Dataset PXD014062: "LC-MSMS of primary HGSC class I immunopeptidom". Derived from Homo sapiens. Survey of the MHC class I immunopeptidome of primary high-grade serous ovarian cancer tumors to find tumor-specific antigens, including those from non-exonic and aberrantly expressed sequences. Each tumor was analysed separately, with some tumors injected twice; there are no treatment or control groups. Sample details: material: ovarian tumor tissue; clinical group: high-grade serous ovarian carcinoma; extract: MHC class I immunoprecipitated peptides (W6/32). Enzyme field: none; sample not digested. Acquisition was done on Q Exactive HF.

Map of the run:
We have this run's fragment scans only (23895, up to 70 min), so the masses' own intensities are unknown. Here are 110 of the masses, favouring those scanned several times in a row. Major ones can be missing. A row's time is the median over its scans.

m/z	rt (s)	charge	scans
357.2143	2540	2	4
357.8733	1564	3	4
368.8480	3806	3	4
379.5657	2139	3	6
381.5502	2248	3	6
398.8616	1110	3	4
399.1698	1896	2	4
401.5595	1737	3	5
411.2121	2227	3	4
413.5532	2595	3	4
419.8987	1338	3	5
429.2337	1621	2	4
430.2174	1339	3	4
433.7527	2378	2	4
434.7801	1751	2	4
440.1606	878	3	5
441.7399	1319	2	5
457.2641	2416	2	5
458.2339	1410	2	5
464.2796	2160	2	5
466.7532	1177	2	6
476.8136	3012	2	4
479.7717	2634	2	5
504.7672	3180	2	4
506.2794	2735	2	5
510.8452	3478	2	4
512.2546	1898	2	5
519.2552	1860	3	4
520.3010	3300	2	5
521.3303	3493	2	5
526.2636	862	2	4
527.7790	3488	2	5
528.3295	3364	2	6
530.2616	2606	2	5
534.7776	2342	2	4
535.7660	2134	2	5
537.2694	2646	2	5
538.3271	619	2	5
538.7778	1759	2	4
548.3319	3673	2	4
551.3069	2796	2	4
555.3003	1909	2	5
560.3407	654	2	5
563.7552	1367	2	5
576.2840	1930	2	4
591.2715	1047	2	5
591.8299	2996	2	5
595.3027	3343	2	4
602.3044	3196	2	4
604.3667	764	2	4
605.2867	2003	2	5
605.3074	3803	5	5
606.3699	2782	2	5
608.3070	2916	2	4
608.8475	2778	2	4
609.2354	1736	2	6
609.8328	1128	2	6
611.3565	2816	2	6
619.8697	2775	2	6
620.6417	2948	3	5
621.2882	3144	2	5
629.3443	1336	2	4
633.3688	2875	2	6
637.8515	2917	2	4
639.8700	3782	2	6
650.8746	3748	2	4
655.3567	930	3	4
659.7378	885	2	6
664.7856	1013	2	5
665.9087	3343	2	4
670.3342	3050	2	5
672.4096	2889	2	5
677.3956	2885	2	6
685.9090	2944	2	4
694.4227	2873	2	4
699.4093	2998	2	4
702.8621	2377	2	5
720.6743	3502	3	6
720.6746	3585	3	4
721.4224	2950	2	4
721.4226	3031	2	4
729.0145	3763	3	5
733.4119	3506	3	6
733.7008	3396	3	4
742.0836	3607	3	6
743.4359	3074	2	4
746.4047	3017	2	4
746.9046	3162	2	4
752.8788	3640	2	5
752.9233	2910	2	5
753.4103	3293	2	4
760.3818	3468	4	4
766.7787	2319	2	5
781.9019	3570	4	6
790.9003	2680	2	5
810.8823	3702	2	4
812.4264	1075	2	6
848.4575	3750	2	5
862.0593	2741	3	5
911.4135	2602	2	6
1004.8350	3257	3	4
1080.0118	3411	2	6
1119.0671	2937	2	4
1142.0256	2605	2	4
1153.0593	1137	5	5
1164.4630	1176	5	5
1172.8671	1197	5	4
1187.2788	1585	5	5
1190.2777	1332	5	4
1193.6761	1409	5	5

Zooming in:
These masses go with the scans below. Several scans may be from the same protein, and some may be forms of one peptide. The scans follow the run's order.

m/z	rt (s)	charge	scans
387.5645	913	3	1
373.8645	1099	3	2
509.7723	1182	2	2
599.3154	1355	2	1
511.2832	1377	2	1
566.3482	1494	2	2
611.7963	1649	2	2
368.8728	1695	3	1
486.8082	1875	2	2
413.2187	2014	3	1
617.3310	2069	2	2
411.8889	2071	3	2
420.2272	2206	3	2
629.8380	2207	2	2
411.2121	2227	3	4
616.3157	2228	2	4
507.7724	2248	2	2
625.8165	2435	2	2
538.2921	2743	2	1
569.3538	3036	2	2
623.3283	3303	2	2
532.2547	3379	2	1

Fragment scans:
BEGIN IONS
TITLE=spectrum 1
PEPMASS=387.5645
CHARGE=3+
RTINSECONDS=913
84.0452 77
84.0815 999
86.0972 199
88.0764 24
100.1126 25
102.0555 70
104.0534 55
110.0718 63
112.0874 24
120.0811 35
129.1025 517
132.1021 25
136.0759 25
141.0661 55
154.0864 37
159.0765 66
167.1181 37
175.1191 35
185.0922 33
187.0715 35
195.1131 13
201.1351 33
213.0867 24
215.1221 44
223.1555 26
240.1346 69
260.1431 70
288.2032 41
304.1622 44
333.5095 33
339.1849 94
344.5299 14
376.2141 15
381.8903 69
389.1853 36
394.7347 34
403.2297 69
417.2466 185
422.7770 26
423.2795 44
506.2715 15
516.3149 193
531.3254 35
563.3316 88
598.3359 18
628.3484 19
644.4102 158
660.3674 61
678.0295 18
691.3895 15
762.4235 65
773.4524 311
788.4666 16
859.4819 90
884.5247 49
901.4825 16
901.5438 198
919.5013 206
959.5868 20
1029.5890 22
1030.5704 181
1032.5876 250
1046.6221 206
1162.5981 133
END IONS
ID: KMKEKVERI (prob. 0.99)
Identified fragments: 132.1021 y1 | 288.2032 y2 | 417.2466 y3 | 516.3149 y4 | 644.4102 y5 | 773.4524 y6 | 901.5438 y7 | 1032.5876 y8 | 260.1431 b2 | 1029.5890 b8 | 884.5247 y7-NH3 | 628.3484 b5-NH3 | 381.8903 p-NH3^3 | 389.1853 int MKE | 84.0452 imm. E-H2O | 84.0815 imm. K-NH3 | 86.0972 imm. L/I | 102.0555 imm. E | 104.0534 imm. M | 112.0874 imm. R-NH3

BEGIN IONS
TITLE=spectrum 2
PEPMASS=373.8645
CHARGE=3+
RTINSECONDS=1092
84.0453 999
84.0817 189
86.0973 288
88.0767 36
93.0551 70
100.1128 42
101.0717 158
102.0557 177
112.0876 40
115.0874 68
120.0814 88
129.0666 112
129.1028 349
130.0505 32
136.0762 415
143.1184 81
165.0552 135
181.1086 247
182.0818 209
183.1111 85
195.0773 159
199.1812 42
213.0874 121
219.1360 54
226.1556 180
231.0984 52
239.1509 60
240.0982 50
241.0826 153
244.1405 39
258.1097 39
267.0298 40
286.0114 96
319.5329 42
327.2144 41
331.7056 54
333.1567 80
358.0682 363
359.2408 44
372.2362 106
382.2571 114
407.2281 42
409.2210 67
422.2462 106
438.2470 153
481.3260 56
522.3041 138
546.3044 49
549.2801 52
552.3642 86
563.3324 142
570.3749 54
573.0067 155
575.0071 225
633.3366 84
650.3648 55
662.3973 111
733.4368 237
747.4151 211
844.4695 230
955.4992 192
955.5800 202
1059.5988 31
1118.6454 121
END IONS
ID: EEQAVRPKY (prob. 0.99)
Identified fragments: 182.0818 y1 | 407.2281 y3 | 563.3324 y4 | 662.3973 y5 | 331.7056 y5^2 | 733.4368 y6 | 546.3044 y4-NH3 | 844.4695 y7-NH3 | 241.0826 b2-H2O | 102.0557 a1 | 231.0984 a2 | 327.2144 int AVR | 382.2571 int RPK | 481.3260 int VRPK | 84.0453 imm. E-H2O | 84.0817 imm. K-NH3 | 101.0717 imm. Q | 112.0876 imm. R-NH3 | 136.0762 imm. Y

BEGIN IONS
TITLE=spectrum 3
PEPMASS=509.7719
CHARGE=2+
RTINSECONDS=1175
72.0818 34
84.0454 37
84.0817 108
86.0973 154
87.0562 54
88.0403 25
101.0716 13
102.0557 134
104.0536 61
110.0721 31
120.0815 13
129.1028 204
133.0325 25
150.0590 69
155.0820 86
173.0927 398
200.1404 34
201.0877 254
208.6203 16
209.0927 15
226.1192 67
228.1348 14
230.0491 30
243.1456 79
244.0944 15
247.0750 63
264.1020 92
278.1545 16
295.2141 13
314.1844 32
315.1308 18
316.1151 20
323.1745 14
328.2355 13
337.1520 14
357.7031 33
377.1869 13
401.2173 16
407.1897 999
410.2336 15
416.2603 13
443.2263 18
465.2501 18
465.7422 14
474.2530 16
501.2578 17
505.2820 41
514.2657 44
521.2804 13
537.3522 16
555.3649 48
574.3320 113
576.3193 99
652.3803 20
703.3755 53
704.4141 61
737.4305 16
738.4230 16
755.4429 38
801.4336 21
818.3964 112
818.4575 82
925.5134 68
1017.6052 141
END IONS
ID: AENKAKINM (prob. 0.99)
Identified fragments: 150.0590 y1 | 264.1020 y2 | 377.1869 y3 | 505.2820 y4 | 576.3193 y5 | 704.4141 y6 | 818.4575 y7 | 474.2530 y8^2 | 201.0877 b2 | 315.1308 b3 | 443.2263 b4 | 514.2657 b5 | 755.4429 b7 | 247.0750 y2-NH3 | 801.4336 y7-NH3 | 401.2173 y7-NH3^2 | 465.2501 y8-H2O^2 | 465.7422 y8-NH3^2 | 737.4305 b7-H2O | 738.4230 b7-NH3 | 173.0927 a2 | 501.2578 p-NH3^2 | 314.1844 int NKA | 328.2355 int KAK | 84.0454 imm. E-H2O | 84.0817 imm. K-NH3 | 86.0973 imm. L/I | 87.0562 imm. N | 102.0557 imm. E | 104.0536 imm. M

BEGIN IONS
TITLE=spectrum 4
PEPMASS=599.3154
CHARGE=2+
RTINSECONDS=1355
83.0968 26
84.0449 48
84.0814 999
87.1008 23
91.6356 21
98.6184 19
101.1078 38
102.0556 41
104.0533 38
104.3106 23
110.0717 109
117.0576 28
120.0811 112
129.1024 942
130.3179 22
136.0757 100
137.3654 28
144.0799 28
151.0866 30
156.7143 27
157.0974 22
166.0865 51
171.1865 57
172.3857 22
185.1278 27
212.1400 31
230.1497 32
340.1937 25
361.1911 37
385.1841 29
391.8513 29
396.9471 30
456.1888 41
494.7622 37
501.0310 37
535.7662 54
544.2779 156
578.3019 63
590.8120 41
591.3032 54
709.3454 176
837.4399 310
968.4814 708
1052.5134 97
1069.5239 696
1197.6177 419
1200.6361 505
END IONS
ID: KTMKMRGQAF (prob. 0.99)
Identified fragments: 166.0865 y1 | 578.3019 y5 | 709.3454 y6 | 837.4399 y7 | 968.4814 y8 | 1069.5239 y9 | 230.1497 b2 | 361.1911 b3 | 212.1400 b2-H2O | 101.1078 a1 | 1197.6177 p | 84.0449 imm. Q-NH3 | 84.0814 imm. K-NH3 | 104.0533 imm. M | 120.0811 imm. F

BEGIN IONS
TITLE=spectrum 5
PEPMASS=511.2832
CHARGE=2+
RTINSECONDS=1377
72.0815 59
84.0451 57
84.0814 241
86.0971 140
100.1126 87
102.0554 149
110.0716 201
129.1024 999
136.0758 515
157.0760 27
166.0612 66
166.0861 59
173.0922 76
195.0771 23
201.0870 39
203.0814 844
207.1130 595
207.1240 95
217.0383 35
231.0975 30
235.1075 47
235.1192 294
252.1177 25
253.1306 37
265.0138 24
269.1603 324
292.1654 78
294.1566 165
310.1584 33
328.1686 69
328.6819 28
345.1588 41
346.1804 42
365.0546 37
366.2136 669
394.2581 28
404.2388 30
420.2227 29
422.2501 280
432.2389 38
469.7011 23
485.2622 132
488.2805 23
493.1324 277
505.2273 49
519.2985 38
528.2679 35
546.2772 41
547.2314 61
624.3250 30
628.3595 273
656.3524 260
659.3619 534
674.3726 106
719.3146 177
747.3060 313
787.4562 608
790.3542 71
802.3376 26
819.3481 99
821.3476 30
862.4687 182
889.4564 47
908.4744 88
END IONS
ID: AYKGVHPHI (prob. 0.99)
Identified fragments: 269.1603 y2 | 366.2136 y3 | 659.3619 y6 | 787.4562 y7 | 235.1075 b2 | 420.2227 b4 | 656.3524 b6 | 328.6819 b6^2 | 485.2622 y4-H2O | 207.1130 a2 | 628.3595 a6 | 207.1240 int HP-CO | 235.1192 int HP | 292.1654 int YK | 294.1566 int GVH | 422.2501 int KGVH | 72.0815 imm. V | 84.0814 imm. K-NH3 | 86.0971 imm. L/I | 110.0716 imm. H | 136.0758 imm. Y

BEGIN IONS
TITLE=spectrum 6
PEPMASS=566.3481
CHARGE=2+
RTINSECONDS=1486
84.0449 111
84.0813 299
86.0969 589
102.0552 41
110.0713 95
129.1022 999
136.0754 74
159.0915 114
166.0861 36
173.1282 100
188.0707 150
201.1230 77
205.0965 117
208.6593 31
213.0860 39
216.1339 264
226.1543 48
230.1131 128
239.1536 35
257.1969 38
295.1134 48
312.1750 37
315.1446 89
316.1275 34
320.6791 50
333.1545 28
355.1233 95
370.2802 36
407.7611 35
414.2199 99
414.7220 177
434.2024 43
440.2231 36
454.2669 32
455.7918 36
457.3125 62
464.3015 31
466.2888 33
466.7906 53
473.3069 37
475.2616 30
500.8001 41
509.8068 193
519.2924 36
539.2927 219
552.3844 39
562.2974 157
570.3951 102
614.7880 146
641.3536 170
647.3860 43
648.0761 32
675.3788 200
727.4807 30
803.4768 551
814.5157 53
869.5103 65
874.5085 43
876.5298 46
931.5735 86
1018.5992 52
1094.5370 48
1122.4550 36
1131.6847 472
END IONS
ID: ISKKIKTQW (prob. 0.99)
Identified fragments: 205.0965 y1 | 333.1545 y2 | 434.2024 y3 | 562.2974 y4 | 675.3788 y5 | 803.4768 y6 | 931.5735 y7 | 466.2888 y7^2 | 1018.5992 y8 | 509.8068 y8^2 | 201.1230 b2 | 457.3125 b4 | 570.3951 b5 | 464.3015 b8^2 | 315.1446 y2-H2O | 316.1275 y2-NH3 | 500.8001 y8-H2O^2 | 552.3844 b5-H2O | 455.7918 b8-NH3^2 | 173.1282 a2 | 1131.6847 p | 370.2802 int KKI | 84.0449 imm. Q-NH3 | 84.0813 imm. K-NH3 | 86.0969 imm. L/I | 159.0915 imm. W

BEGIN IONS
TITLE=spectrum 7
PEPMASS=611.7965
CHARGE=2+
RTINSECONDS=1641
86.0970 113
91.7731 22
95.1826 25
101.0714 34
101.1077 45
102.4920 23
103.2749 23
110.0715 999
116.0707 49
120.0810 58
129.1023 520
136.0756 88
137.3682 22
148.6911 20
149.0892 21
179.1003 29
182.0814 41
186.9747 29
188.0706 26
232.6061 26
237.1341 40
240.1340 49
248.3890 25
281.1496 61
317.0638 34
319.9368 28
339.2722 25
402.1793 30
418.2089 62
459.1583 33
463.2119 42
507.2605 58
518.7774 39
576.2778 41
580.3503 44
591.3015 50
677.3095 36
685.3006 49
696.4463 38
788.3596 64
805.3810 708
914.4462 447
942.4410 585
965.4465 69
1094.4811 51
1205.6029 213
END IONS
ID: KENGFTQHVY (prob. 0.99)
Identified fragments: 182.0814 y1 | 281.1496 y2 | 418.2089 y3 | 965.4465 y8 | 1094.4811 y9 | 576.2778 b5 | 805.3810 b7 | 942.4410 b8 | 240.1340 b2-H2O | 788.3596 b7-NH3 | 463.2119 b8-NH3^2 | 101.1077 a1 | 914.4462 a8 | 237.1341 int HV | 101.0714 imm. Q | 110.0715 imm. H | 120.0810 imm. F | 136.0756 imm. Y

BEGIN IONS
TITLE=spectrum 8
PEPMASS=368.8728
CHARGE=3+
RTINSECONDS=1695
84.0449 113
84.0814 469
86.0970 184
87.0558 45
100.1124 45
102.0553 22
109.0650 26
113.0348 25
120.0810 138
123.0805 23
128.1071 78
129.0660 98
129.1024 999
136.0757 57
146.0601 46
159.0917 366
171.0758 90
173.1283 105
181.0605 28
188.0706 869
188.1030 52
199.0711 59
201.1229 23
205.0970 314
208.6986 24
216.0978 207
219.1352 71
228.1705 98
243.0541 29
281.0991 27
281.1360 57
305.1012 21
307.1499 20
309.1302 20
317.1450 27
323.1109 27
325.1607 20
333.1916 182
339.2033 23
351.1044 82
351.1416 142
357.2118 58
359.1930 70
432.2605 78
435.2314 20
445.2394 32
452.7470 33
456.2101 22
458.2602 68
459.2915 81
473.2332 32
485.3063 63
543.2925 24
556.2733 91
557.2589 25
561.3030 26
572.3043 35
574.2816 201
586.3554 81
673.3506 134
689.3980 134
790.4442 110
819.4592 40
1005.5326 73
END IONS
ID: VTNTKEVKW (prob. 0.99)
Identified fragments: 205.0970 y1 | 333.1916 y2 | 432.2605 y3 | 561.3030 y4 | 689.3980 y5 | 790.4442 y6 | 452.7470 y7^2 | 1005.5326 y8 | 201.1229 b2 | 673.3506 b6 | 543.2925 y4-H2O | 173.1283 a2 | 317.1450 int TNT | 339.2033 int KEV-H2O | 357.2118 int KEV | 359.1930 int TKE | 445.2394 int TNTK | 458.2602 int TKEV | 473.2332 int NTKE | 485.3063 int KEVK | 84.0449 imm. E-H2O | 84.0814 imm. K-NH3 | 87.0558 imm. N | 102.0553 imm. E | 159.0917 imm. W

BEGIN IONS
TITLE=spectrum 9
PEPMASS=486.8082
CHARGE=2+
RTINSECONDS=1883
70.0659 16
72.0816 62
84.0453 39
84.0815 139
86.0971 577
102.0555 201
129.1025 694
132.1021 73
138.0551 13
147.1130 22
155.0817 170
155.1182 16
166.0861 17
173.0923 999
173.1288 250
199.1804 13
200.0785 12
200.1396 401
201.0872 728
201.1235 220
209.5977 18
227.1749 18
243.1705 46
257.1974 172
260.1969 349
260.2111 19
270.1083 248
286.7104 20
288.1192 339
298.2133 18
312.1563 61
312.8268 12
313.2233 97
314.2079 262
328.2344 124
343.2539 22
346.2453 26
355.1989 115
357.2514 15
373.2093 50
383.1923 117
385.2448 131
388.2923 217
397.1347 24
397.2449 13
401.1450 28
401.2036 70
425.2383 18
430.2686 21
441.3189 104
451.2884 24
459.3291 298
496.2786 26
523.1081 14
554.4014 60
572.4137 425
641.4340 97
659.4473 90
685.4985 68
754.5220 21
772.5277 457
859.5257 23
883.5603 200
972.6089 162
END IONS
ID: AESLIAKKI (prob. 0.99)
Identified fragments: 132.1021 y1 | 260.1969 y2 | 388.2923 y3 | 459.3291 y4 | 572.4137 y5 | 286.7104 y5^2 | 685.4985 y6 | 343.2539 y6^2 | 772.5277 y7 | 451.2884 y8^2 | 201.0872 b2 | 288.1192 b3 | 401.2036 b4 | 243.1705 y2-NH3 | 441.3189 y4-H2O | 754.5220 y7-H2O | 883.5603 y8-H2O | 270.1083 b3-H2O | 383.1923 b4-H2O | 496.2786 b5-H2O | 173.0923 a2 | 373.2093 a4 | 972.6089 p | 173.1288 int SL-CO | 199.1804 int LI-CO | 200.1396 int AK | 201.1235 int SL | 227.1749 int LI | 257.1974 int KK | 298.2133 int LIA | 313.2233 int IAK | 314.2079 int SLI | 328.2344 int AKK | 385.2448 int SLIA | 84.0453 imm. E-H2O | 84.0815 imm. K-NH3 | 86.0971 imm. L/I | 102.0555 imm. E

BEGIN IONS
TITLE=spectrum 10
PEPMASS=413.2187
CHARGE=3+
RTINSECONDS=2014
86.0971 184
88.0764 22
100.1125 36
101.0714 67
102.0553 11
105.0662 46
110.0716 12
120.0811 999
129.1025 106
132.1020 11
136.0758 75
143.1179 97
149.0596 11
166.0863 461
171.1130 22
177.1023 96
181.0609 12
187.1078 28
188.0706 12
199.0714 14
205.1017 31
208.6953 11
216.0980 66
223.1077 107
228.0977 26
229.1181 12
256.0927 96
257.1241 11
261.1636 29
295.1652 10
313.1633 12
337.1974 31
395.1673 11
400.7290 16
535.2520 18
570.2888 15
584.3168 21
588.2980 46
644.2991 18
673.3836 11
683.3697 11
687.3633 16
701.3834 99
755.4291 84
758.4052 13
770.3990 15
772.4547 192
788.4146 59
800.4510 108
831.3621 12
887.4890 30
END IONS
ID: KSKEDLVSQGF (prob. 0.99)
Identified fragments: 166.0863 y1 | 223.1077 y2 | 588.2980 b5 | 701.3834 b6 | 800.4510 b7 | 400.7290 b7^2 | 887.4890 b8 | 570.2888 b5-H2O | 683.3697 b6-H2O | 673.3836 a6 | 772.4547 a7 | 187.1078 int VS | 216.0980 int SQ | 229.1181 int DL | 86.0971 imm. L/I | 101.0714 imm. Q | 102.0553 imm. E | 120.0811 imm. F

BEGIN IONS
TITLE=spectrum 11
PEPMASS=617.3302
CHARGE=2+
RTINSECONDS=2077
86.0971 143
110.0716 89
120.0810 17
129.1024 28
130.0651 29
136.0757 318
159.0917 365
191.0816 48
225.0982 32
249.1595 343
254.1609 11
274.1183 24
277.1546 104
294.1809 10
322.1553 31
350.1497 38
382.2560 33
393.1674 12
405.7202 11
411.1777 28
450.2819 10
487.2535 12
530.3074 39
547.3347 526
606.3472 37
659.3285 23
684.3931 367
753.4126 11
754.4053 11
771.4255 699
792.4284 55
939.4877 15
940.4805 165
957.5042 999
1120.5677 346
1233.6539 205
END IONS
ID: LYWSHPRKF (prob. 0.99)
Identified fragments: 294.1809 y2 | 450.2819 y3 | 547.3347 y4 | 684.3931 y5 | 771.4255 y6 | 957.5042 y7 | 1120.5677 y8 | 277.1546 b2 | 940.4805 b7 | 530.3074 y4-NH3 | 753.4126 y6-H2O | 754.4053 y6-NH3 | 939.4877 y7-H2O | 249.1595 a2 | 1233.6539 p | 225.0982 int SH | 254.1609 int PR | 274.1183 int WS | 322.1553 int YW-CO | 350.1497 int YW | 382.2560 int PRK | 393.1674 int WSH-H2O | 411.1777 int WSH | 86.0971 imm. L/I | 110.0716 imm. H | 120.0810 imm. F | 136.0757 imm. Y | 159.0917 imm. W

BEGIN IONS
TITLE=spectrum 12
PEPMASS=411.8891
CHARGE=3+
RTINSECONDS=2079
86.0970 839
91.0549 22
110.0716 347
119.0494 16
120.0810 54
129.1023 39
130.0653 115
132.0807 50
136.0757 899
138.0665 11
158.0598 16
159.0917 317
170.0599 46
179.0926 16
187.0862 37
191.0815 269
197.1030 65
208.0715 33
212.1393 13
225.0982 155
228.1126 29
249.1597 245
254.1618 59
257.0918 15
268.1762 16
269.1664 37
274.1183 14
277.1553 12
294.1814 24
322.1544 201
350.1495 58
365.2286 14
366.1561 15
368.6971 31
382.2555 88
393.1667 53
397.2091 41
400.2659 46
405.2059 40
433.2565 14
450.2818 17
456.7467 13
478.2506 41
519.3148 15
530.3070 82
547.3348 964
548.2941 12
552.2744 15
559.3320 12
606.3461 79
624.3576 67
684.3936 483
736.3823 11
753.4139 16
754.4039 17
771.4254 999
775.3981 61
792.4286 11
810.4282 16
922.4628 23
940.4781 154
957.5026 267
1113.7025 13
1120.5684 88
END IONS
Same neutral mass as scan 11, at another charge and at about the same time. Shared peaks include scan 11's b7, y2, y3, y4, y5, y6, y7 and y8.
ID: LYWSHPRKF (prob. 0.99)
Identified fragments: 294.1814 y2 | 450.2818 y3 | 547.3348 y4 | 684.3936 y5 | 771.4254 y6 | 957.5026 y7 | 1120.5684 y8 | 277.1553 b2 | 940.4781 b7 | 433.2565 y3-NH3 | 530.3070 y4-NH3 | 753.4139 y6-H2O | 754.4039 y6-NH3 | 552.2744 y8-NH3^2 | 922.4628 b7-H2O | 249.1597 a2 | 197.1030 int SH-CO | 225.0982 int SH | 254.1618 int PR | 274.1183 int WS | 322.1544 int YW-CO | 350.1495 int YW | 382.2555 int PRK | 478.2506 int SHPR | 519.3148 int HPRK | 86.0970 imm. L/I | 110.0716 imm. H | 120.0810 imm. F | 136.0757 imm. Y | 159.0917 imm. W

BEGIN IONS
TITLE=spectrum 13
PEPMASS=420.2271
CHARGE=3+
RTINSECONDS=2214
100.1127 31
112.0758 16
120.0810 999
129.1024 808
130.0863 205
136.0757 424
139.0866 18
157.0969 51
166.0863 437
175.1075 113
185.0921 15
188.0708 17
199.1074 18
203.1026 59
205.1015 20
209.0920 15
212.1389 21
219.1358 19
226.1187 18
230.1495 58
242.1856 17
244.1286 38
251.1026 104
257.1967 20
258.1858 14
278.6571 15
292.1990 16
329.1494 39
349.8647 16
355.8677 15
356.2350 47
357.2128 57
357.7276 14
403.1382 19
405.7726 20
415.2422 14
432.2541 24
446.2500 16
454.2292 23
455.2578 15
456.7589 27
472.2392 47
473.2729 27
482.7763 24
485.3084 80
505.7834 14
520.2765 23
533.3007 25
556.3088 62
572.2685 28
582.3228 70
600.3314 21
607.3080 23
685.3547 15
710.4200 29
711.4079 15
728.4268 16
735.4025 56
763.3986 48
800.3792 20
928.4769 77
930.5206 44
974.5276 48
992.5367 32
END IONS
ID: TTKKDLKDYF (prob. 0.99)
Identified fragments: 166.0863 y1 | 329.1494 y2 | 572.2685 y4 | 685.3547 y5 | 800.3792 y6 | 928.4769 y7 | 203.1026 b2 | 230.1495 b4^2 | 930.5206 b8 | 520.2765 y8-NH3^2 | 185.0921 b2-H2O | 157.0969 b3-H2O^2 | 556.3088 b5-H2O | 278.6571 b5-H2O^2 | 456.7589 b8-H2O^2 | 175.1075 a2 | 242.1856 int LK | 244.1286 int KD | 257.1967 int KK | 357.2128 int KDL | 472.2392 int DLKD | 473.2729 int TKKD | 485.3084 int KKDL | 120.0810 imm. F | 136.0757 imm. Y

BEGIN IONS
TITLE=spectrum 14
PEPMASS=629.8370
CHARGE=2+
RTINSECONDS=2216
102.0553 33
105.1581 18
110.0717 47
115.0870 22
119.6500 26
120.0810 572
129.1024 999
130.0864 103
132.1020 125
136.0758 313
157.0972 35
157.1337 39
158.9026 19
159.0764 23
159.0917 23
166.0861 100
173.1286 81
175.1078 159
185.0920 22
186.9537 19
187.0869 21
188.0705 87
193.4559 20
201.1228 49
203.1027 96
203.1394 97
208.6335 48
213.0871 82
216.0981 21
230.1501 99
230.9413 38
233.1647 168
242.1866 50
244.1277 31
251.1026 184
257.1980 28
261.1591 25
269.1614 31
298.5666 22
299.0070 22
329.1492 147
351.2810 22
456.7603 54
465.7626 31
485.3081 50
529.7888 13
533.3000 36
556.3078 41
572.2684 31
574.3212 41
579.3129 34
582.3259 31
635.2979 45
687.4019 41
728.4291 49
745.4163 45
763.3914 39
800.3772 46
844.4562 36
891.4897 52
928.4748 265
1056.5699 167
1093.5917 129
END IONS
The same neutral mass as scan 13, in a different charge state and at about the same time. Shared peaks include that scan's b2, y1, y2, y4, y6 and y7.
ID: TTKKDLKDYF (prob. 0.99)
Identified fragments: 166.0861 y1 | 329.1492 y2 | 572.2684 y4 | 800.3772 y6 | 928.4748 y7 | 1056.5699 y8 | 579.3129 y9^2 | 203.1027 b2 | 574.3212 b5 | 687.4019 b6 | 465.7626 b8^2 | 1093.5917 b9 | 185.0920 b2-H2O | 556.3078 b5-H2O | 456.7603 b8-H2O^2 | 175.1078 a2 | 230.1501 int TK | 242.1866 int LK | 244.1277 int KD | 257.1980 int KK | 485.3081 int KKDL | 120.0810 imm. F | 136.0758 imm. Y

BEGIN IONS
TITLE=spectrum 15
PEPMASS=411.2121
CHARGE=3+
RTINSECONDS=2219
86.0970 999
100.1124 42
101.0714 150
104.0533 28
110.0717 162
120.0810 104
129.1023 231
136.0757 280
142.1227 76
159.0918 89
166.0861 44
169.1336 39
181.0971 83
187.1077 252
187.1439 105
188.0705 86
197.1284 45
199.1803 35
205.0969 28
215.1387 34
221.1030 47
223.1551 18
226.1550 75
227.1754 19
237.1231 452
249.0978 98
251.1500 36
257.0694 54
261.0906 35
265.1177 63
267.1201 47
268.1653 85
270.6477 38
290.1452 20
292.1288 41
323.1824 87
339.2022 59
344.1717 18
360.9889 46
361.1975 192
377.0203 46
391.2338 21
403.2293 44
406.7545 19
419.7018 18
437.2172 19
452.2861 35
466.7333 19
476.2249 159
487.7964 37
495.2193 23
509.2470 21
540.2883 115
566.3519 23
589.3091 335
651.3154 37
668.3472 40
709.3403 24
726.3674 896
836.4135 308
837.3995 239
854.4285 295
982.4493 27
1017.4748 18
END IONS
ID: ITYQHIDRW (prob. 0.99)
Identified fragments: 205.0969 y1 | 361.1975 y2 | 476.2249 y3 | 589.3091 y4 | 726.3674 y5 | 854.4285 y6 | 509.2470 y7^2 | 215.1387 b2 | 344.1717 y2-NH3 | 709.3403 y5-NH3 | 836.4135 y6-H2O | 837.3995 y6-NH3 | 197.1284 b2-H2O | 187.1439 a2 | 223.1551 int HI-CO | 237.1231 int TY-CO | 251.1500 int HI | 265.1177 int TY | 292.1288 int YQ | 86.0970 imm. L/I | 101.0714 imm. Q | 110.0717 imm. H | 136.0757 imm. Y | 159.0918 imm. W

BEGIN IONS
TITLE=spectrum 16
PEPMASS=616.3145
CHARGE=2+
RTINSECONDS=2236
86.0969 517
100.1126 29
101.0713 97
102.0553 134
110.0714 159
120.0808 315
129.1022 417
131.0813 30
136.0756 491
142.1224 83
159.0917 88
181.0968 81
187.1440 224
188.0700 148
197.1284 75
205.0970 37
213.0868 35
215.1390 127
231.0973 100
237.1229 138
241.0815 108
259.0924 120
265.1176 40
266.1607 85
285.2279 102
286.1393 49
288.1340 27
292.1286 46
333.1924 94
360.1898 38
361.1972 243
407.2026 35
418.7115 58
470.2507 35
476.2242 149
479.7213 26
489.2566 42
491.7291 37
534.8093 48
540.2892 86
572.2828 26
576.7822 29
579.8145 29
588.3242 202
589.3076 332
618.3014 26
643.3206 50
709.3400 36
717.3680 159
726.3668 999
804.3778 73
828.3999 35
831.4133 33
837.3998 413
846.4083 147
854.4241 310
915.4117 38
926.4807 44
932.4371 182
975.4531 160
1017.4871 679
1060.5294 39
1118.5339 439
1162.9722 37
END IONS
Same neutral mass as scan 15, in a different charge state and at about the same time. Recurring here: scan 15's b2, y1, y2, y3, y4, y5 and y6.
ID: ITYQHIDRW (prob. 0.99)
Identified fragments: 205.0970 y1 | 361.1972 y2 | 476.2242 y3 | 589.3076 y4 | 726.3668 y5 | 854.4241 y6 | 1017.4871 y7 | 1118.5339 y8 | 215.1390 b2 | 643.3206 b5 | 572.2828 y4-NH3 | 709.3400 y5-NH3 | 837.3998 y6-NH3 | 418.7115 y6-H2O^2 | 197.1284 b2-H2O | 360.1898 b3-H2O | 187.1440 a2 | 237.1229 int TY-CO | 265.1176 int TY | 292.1286 int YQ | 86.0969 imm. L/I | 101.0713 imm. Q | 110.0714 imm. H | 136.0756 imm. Y | 159.0917 imm. W

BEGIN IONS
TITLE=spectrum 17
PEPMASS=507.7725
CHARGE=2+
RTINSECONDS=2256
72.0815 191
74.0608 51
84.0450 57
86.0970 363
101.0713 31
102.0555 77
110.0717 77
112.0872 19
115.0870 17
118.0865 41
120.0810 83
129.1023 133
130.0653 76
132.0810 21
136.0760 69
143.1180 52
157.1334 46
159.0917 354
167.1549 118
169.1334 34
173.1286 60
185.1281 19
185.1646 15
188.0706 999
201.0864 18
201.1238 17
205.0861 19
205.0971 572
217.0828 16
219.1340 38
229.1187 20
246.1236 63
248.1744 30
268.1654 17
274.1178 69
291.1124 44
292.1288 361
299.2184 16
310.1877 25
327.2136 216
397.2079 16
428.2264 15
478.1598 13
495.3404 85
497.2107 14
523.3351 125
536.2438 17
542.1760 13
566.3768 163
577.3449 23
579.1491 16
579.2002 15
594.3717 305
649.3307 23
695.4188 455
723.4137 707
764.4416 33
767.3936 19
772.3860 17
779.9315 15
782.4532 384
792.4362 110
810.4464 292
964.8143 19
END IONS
ID: LGRPVAESW (prob. 0.99)
Identified fragments: 205.0971 y1 | 292.1288 y2 | 327.2136 b3 | 523.3351 b5 | 594.3717 b6 | 723.4137 b7 | 810.4464 b8 | 274.1178 y2-H2O | 310.1877 b3-NH3 | 577.3449 b6-NH3 | 792.4362 b8-H2O | 143.1180 a2 | 299.2184 a3 | 495.3404 a5 | 566.3768 a6 | 695.4188 a7 | 782.4532 a8 | 201.0864 int AE | 217.0828 int ES | 268.1654 int PVA | 397.2079 int PVAE | 72.0815 imm. V | 84.0450 imm. E-H2O | 86.0970 imm. L/I | 102.0555 imm. E | 112.0872 imm. R-NH3 | 159.0917 imm. W

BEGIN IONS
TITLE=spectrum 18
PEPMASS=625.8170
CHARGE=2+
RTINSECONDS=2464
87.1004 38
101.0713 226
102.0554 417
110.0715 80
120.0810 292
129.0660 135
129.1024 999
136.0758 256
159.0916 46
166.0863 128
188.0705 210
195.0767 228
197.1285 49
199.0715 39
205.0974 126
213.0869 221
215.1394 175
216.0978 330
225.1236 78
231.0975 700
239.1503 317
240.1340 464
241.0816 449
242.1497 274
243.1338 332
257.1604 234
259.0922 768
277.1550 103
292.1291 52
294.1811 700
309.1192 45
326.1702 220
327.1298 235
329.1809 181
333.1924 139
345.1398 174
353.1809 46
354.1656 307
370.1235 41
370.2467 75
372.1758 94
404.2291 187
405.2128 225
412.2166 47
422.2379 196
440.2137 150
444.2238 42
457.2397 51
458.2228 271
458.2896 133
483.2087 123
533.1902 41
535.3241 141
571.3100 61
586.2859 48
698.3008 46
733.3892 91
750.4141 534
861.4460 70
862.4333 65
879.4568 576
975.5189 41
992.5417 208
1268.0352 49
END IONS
ID: EEIESQIQKF (prob. 0.99)
Identified fragments: 166.0863 y1 | 294.1811 y2 | 422.2379 y3 | 535.3241 y4 | 750.4141 y6 | 879.4568 y7 | 992.5417 y8 | 259.0922 b2 | 372.1758 b3 | 277.1550 y2-NH3 | 404.2291 y3-H2O | 405.2128 y3-NH3 | 733.3892 y6-NH3 | 861.4460 y7-H2O | 862.4333 y7-NH3 | 975.5189 y8-NH3 | 241.0816 b2-H2O | 354.1656 b3-H2O | 483.2087 b4-H2O | 698.3008 b6-H2O | 102.0554 a1 | 231.0975 a2 | 215.1394 int EI-CO | 216.0978 int SQ | 225.1236 int EI-H2O | 242.1497 int QI | 243.1338 int EI | 257.1604 int QK | 327.1298 int ESQ-H2O | 329.1809 int SQI | 345.1398 int ESQ | 370.2467 int IQK | 457.2397 int SQIQ | 458.2228 int IESQ | 101.0713 imm. Q | 120.0810 imm. F

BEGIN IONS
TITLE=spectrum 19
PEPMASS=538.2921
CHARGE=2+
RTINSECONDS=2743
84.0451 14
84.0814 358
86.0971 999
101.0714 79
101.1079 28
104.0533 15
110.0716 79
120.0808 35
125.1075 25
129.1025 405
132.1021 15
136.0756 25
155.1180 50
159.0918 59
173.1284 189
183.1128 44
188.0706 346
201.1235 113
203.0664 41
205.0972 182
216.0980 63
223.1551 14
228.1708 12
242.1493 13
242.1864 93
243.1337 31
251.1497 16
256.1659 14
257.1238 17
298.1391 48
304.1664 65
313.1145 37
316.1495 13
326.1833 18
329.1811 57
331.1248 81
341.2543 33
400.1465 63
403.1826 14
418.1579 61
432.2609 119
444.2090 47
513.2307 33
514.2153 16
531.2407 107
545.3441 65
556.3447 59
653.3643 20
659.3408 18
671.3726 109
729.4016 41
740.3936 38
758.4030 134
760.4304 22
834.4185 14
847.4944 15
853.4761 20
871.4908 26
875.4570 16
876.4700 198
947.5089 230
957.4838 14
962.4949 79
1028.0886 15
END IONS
ID: LSDSQLKVW (prob. 0.99)
Identified fragments: 205.0972 y1 | 304.1664 y2 | 432.2609 y3 | 545.3441 y4 | 760.4304 y6 | 875.4570 y7 | 962.4949 y8 | 201.1235 b2 | 316.1495 b3 | 403.1826 b4 | 531.2407 b5 | 871.4908 b8 | 183.1128 b2-H2O | 298.1391 b3-H2O | 513.2307 b5-H2O | 514.2153 b5-NH3 | 853.4761 b8-H2O | 173.1284 a2 | 203.0664 int SD | 216.0980 int SQ | 228.1708 int KV | 242.1493 int QL | 242.1864 int LK | 313.1145 int DSQ-H2O | 329.1811 int SQL | 331.1248 int DSQ | 341.2543 int LKV | 418.1579 int SDSQ | 444.2090 int DSQL | 84.0451 imm. Q-NH3 | 84.0814 imm. K-NH3 | 86.0971 imm. L/I | 101.0714 imm. Q | 101.1079 imm. K | 159.0918 imm. W

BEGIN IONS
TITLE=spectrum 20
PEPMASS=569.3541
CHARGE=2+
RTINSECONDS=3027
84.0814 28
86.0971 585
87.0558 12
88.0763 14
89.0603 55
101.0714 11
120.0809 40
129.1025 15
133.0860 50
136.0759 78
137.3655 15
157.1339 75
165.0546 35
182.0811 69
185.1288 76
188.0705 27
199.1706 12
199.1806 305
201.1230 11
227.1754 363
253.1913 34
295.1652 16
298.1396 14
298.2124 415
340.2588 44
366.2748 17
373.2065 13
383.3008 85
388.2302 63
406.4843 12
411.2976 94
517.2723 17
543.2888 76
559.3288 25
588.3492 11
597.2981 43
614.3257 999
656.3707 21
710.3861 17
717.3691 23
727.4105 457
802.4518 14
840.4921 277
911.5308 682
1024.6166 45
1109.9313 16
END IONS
ID: LLAILPEAARA (prob. 0.99)
Identified fragments: 388.2302 y4 | 517.2723 y5 | 614.3257 y6 | 727.4105 y7 | 840.4921 y8 | 911.5308 y9 | 1024.6166 y10 | 227.1754 b2 | 298.2124 b3 | 411.2976 b4 | 597.2981 y6-NH3 | 710.3861 y7-NH3 | 199.1806 a2 | 383.3008 a4 | 157.1339 int LA-CO | 185.1288 int LA | 298.1396 int PEA | 86.0971 imm. L/I

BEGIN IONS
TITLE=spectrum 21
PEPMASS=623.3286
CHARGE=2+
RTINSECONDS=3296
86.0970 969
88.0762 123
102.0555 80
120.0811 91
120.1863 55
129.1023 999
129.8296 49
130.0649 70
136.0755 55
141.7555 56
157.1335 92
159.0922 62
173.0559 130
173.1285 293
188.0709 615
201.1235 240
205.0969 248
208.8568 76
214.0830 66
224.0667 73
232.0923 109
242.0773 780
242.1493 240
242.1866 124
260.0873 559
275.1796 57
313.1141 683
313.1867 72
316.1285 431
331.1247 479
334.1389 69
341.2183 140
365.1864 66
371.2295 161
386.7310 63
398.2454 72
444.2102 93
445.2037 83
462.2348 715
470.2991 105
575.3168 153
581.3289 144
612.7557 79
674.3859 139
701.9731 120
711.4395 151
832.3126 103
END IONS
ID: DGSAIQVLKEW (prob. 0.99)
Identified fragments: 205.0969 y1 | 334.1389 y2 | 462.2348 y3 | 575.3168 y4 | 674.3859 y5 | 173.0559 b2 | 260.0873 b3 | 331.1247 b4 | 444.2102 b5 | 316.1285 y2-H2O | 445.2037 y3-NH3 | 242.0773 b3-H2O | 313.1141 b4-H2O | 232.0923 a3 | 242.1493 int IQ | 242.1866 int LK | 313.1867 int AIQ | 341.2183 int IQV | 371.2295 int LKE | 470.2991 int VLKE | 86.0970 imm. L/I | 102.0555 imm. E | 159.0922 imm. W

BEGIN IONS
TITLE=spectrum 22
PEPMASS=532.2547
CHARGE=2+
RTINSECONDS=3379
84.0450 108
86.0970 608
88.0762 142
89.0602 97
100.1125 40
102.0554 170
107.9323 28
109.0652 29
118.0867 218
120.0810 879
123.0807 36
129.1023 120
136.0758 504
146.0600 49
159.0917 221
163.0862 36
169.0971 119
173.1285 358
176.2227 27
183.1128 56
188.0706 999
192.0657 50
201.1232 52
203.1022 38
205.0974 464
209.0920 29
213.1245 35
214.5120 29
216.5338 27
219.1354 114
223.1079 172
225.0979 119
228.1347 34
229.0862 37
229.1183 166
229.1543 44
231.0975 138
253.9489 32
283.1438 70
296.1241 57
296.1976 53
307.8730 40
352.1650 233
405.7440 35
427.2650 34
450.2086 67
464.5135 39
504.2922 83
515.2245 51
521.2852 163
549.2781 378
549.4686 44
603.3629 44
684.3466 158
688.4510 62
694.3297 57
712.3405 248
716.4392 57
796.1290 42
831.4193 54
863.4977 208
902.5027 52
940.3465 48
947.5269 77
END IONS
ID: HSGPAVYFW (prob. 0.99)
Identified fragments: 205.0974 y1 | 352.1650 y2 | 515.2245 y3 | 225.0979 b2 | 450.2086 b5 | 549.2781 b6 | 712.3405 b7 | 694.3297 b7-H2O | 521.2852 a6 | 684.3466 a7 | 120.0810 imm. F | 136.0758 imm. Y | 159.0917 imm. W

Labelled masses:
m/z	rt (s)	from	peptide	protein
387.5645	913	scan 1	KMKEKVERI	CCT2
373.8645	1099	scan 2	EEQAVRPKY	CCNB1
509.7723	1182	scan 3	AENKAKINM	CCNB1
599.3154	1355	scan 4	KTMKMRGQAF	SNRPB2
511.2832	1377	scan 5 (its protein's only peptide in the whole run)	AYKGVHPHI	NEBL (rests on one peptide)
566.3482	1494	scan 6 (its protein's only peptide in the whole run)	ISKKIKTQW	NAALADL2 (rests on one peptide)
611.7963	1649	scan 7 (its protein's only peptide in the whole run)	KENGFTQHVY	LARP1 (rests on one peptide)
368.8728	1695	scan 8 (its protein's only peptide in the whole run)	VTNTKEVKW	PIGC (rests on one peptide)
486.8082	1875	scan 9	AESLIAKKI	CCT2
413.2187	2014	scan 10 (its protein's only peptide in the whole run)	KSKEDLVSQGF	OTUB1 (rests on one peptide)
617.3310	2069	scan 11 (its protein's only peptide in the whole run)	LYWSHPRKF	RPS29 (rests on one peptide)
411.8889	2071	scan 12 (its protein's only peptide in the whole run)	LYWSHPRKF	RPS29 (rests on one peptide)
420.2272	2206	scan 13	TTKKDLKDYF	HNRNPD
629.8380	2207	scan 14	TTKKDLKDYF	HNRNPD
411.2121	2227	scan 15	ITYQHIDRW	EIF3K
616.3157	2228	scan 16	ITYQHIDRW	EIF3K
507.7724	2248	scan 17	LGRPVAESW	HLA-DRB3
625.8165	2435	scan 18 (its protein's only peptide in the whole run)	EEIESQIQKF	SLC39A2 (rests on one peptide)
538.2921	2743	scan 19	LSDSQLKVW	EIF3K
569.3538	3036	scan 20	LLAILPEAARA	SCAND1
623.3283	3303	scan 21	DGSAIQVLKEW	SPATS2L
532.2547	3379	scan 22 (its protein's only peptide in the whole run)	HSGPAVYFW	SREBF1 (rests on one peptide)

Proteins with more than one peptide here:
- Scans 1 and 9: 2 peptides of T-complex protein 1 subunit beta (CCT2, P78371). These scans cover residues 113-121 and 274-282 of its 535 residues.
- Scans 2 and 3: 2 peptides of G2/mitotic-specific cyclin-B1 (CCNB1, P14635). These scans cover residues 13-21 and 183-191 of its 433 residues.
- Scans 15, 16 and 19: 2 peptides of Eukaryotic translation initiation factor 3 subunit K (EIF3K, Q9UBQ5). These scans cover residues 148-156 and 165-173 of its 218 residues.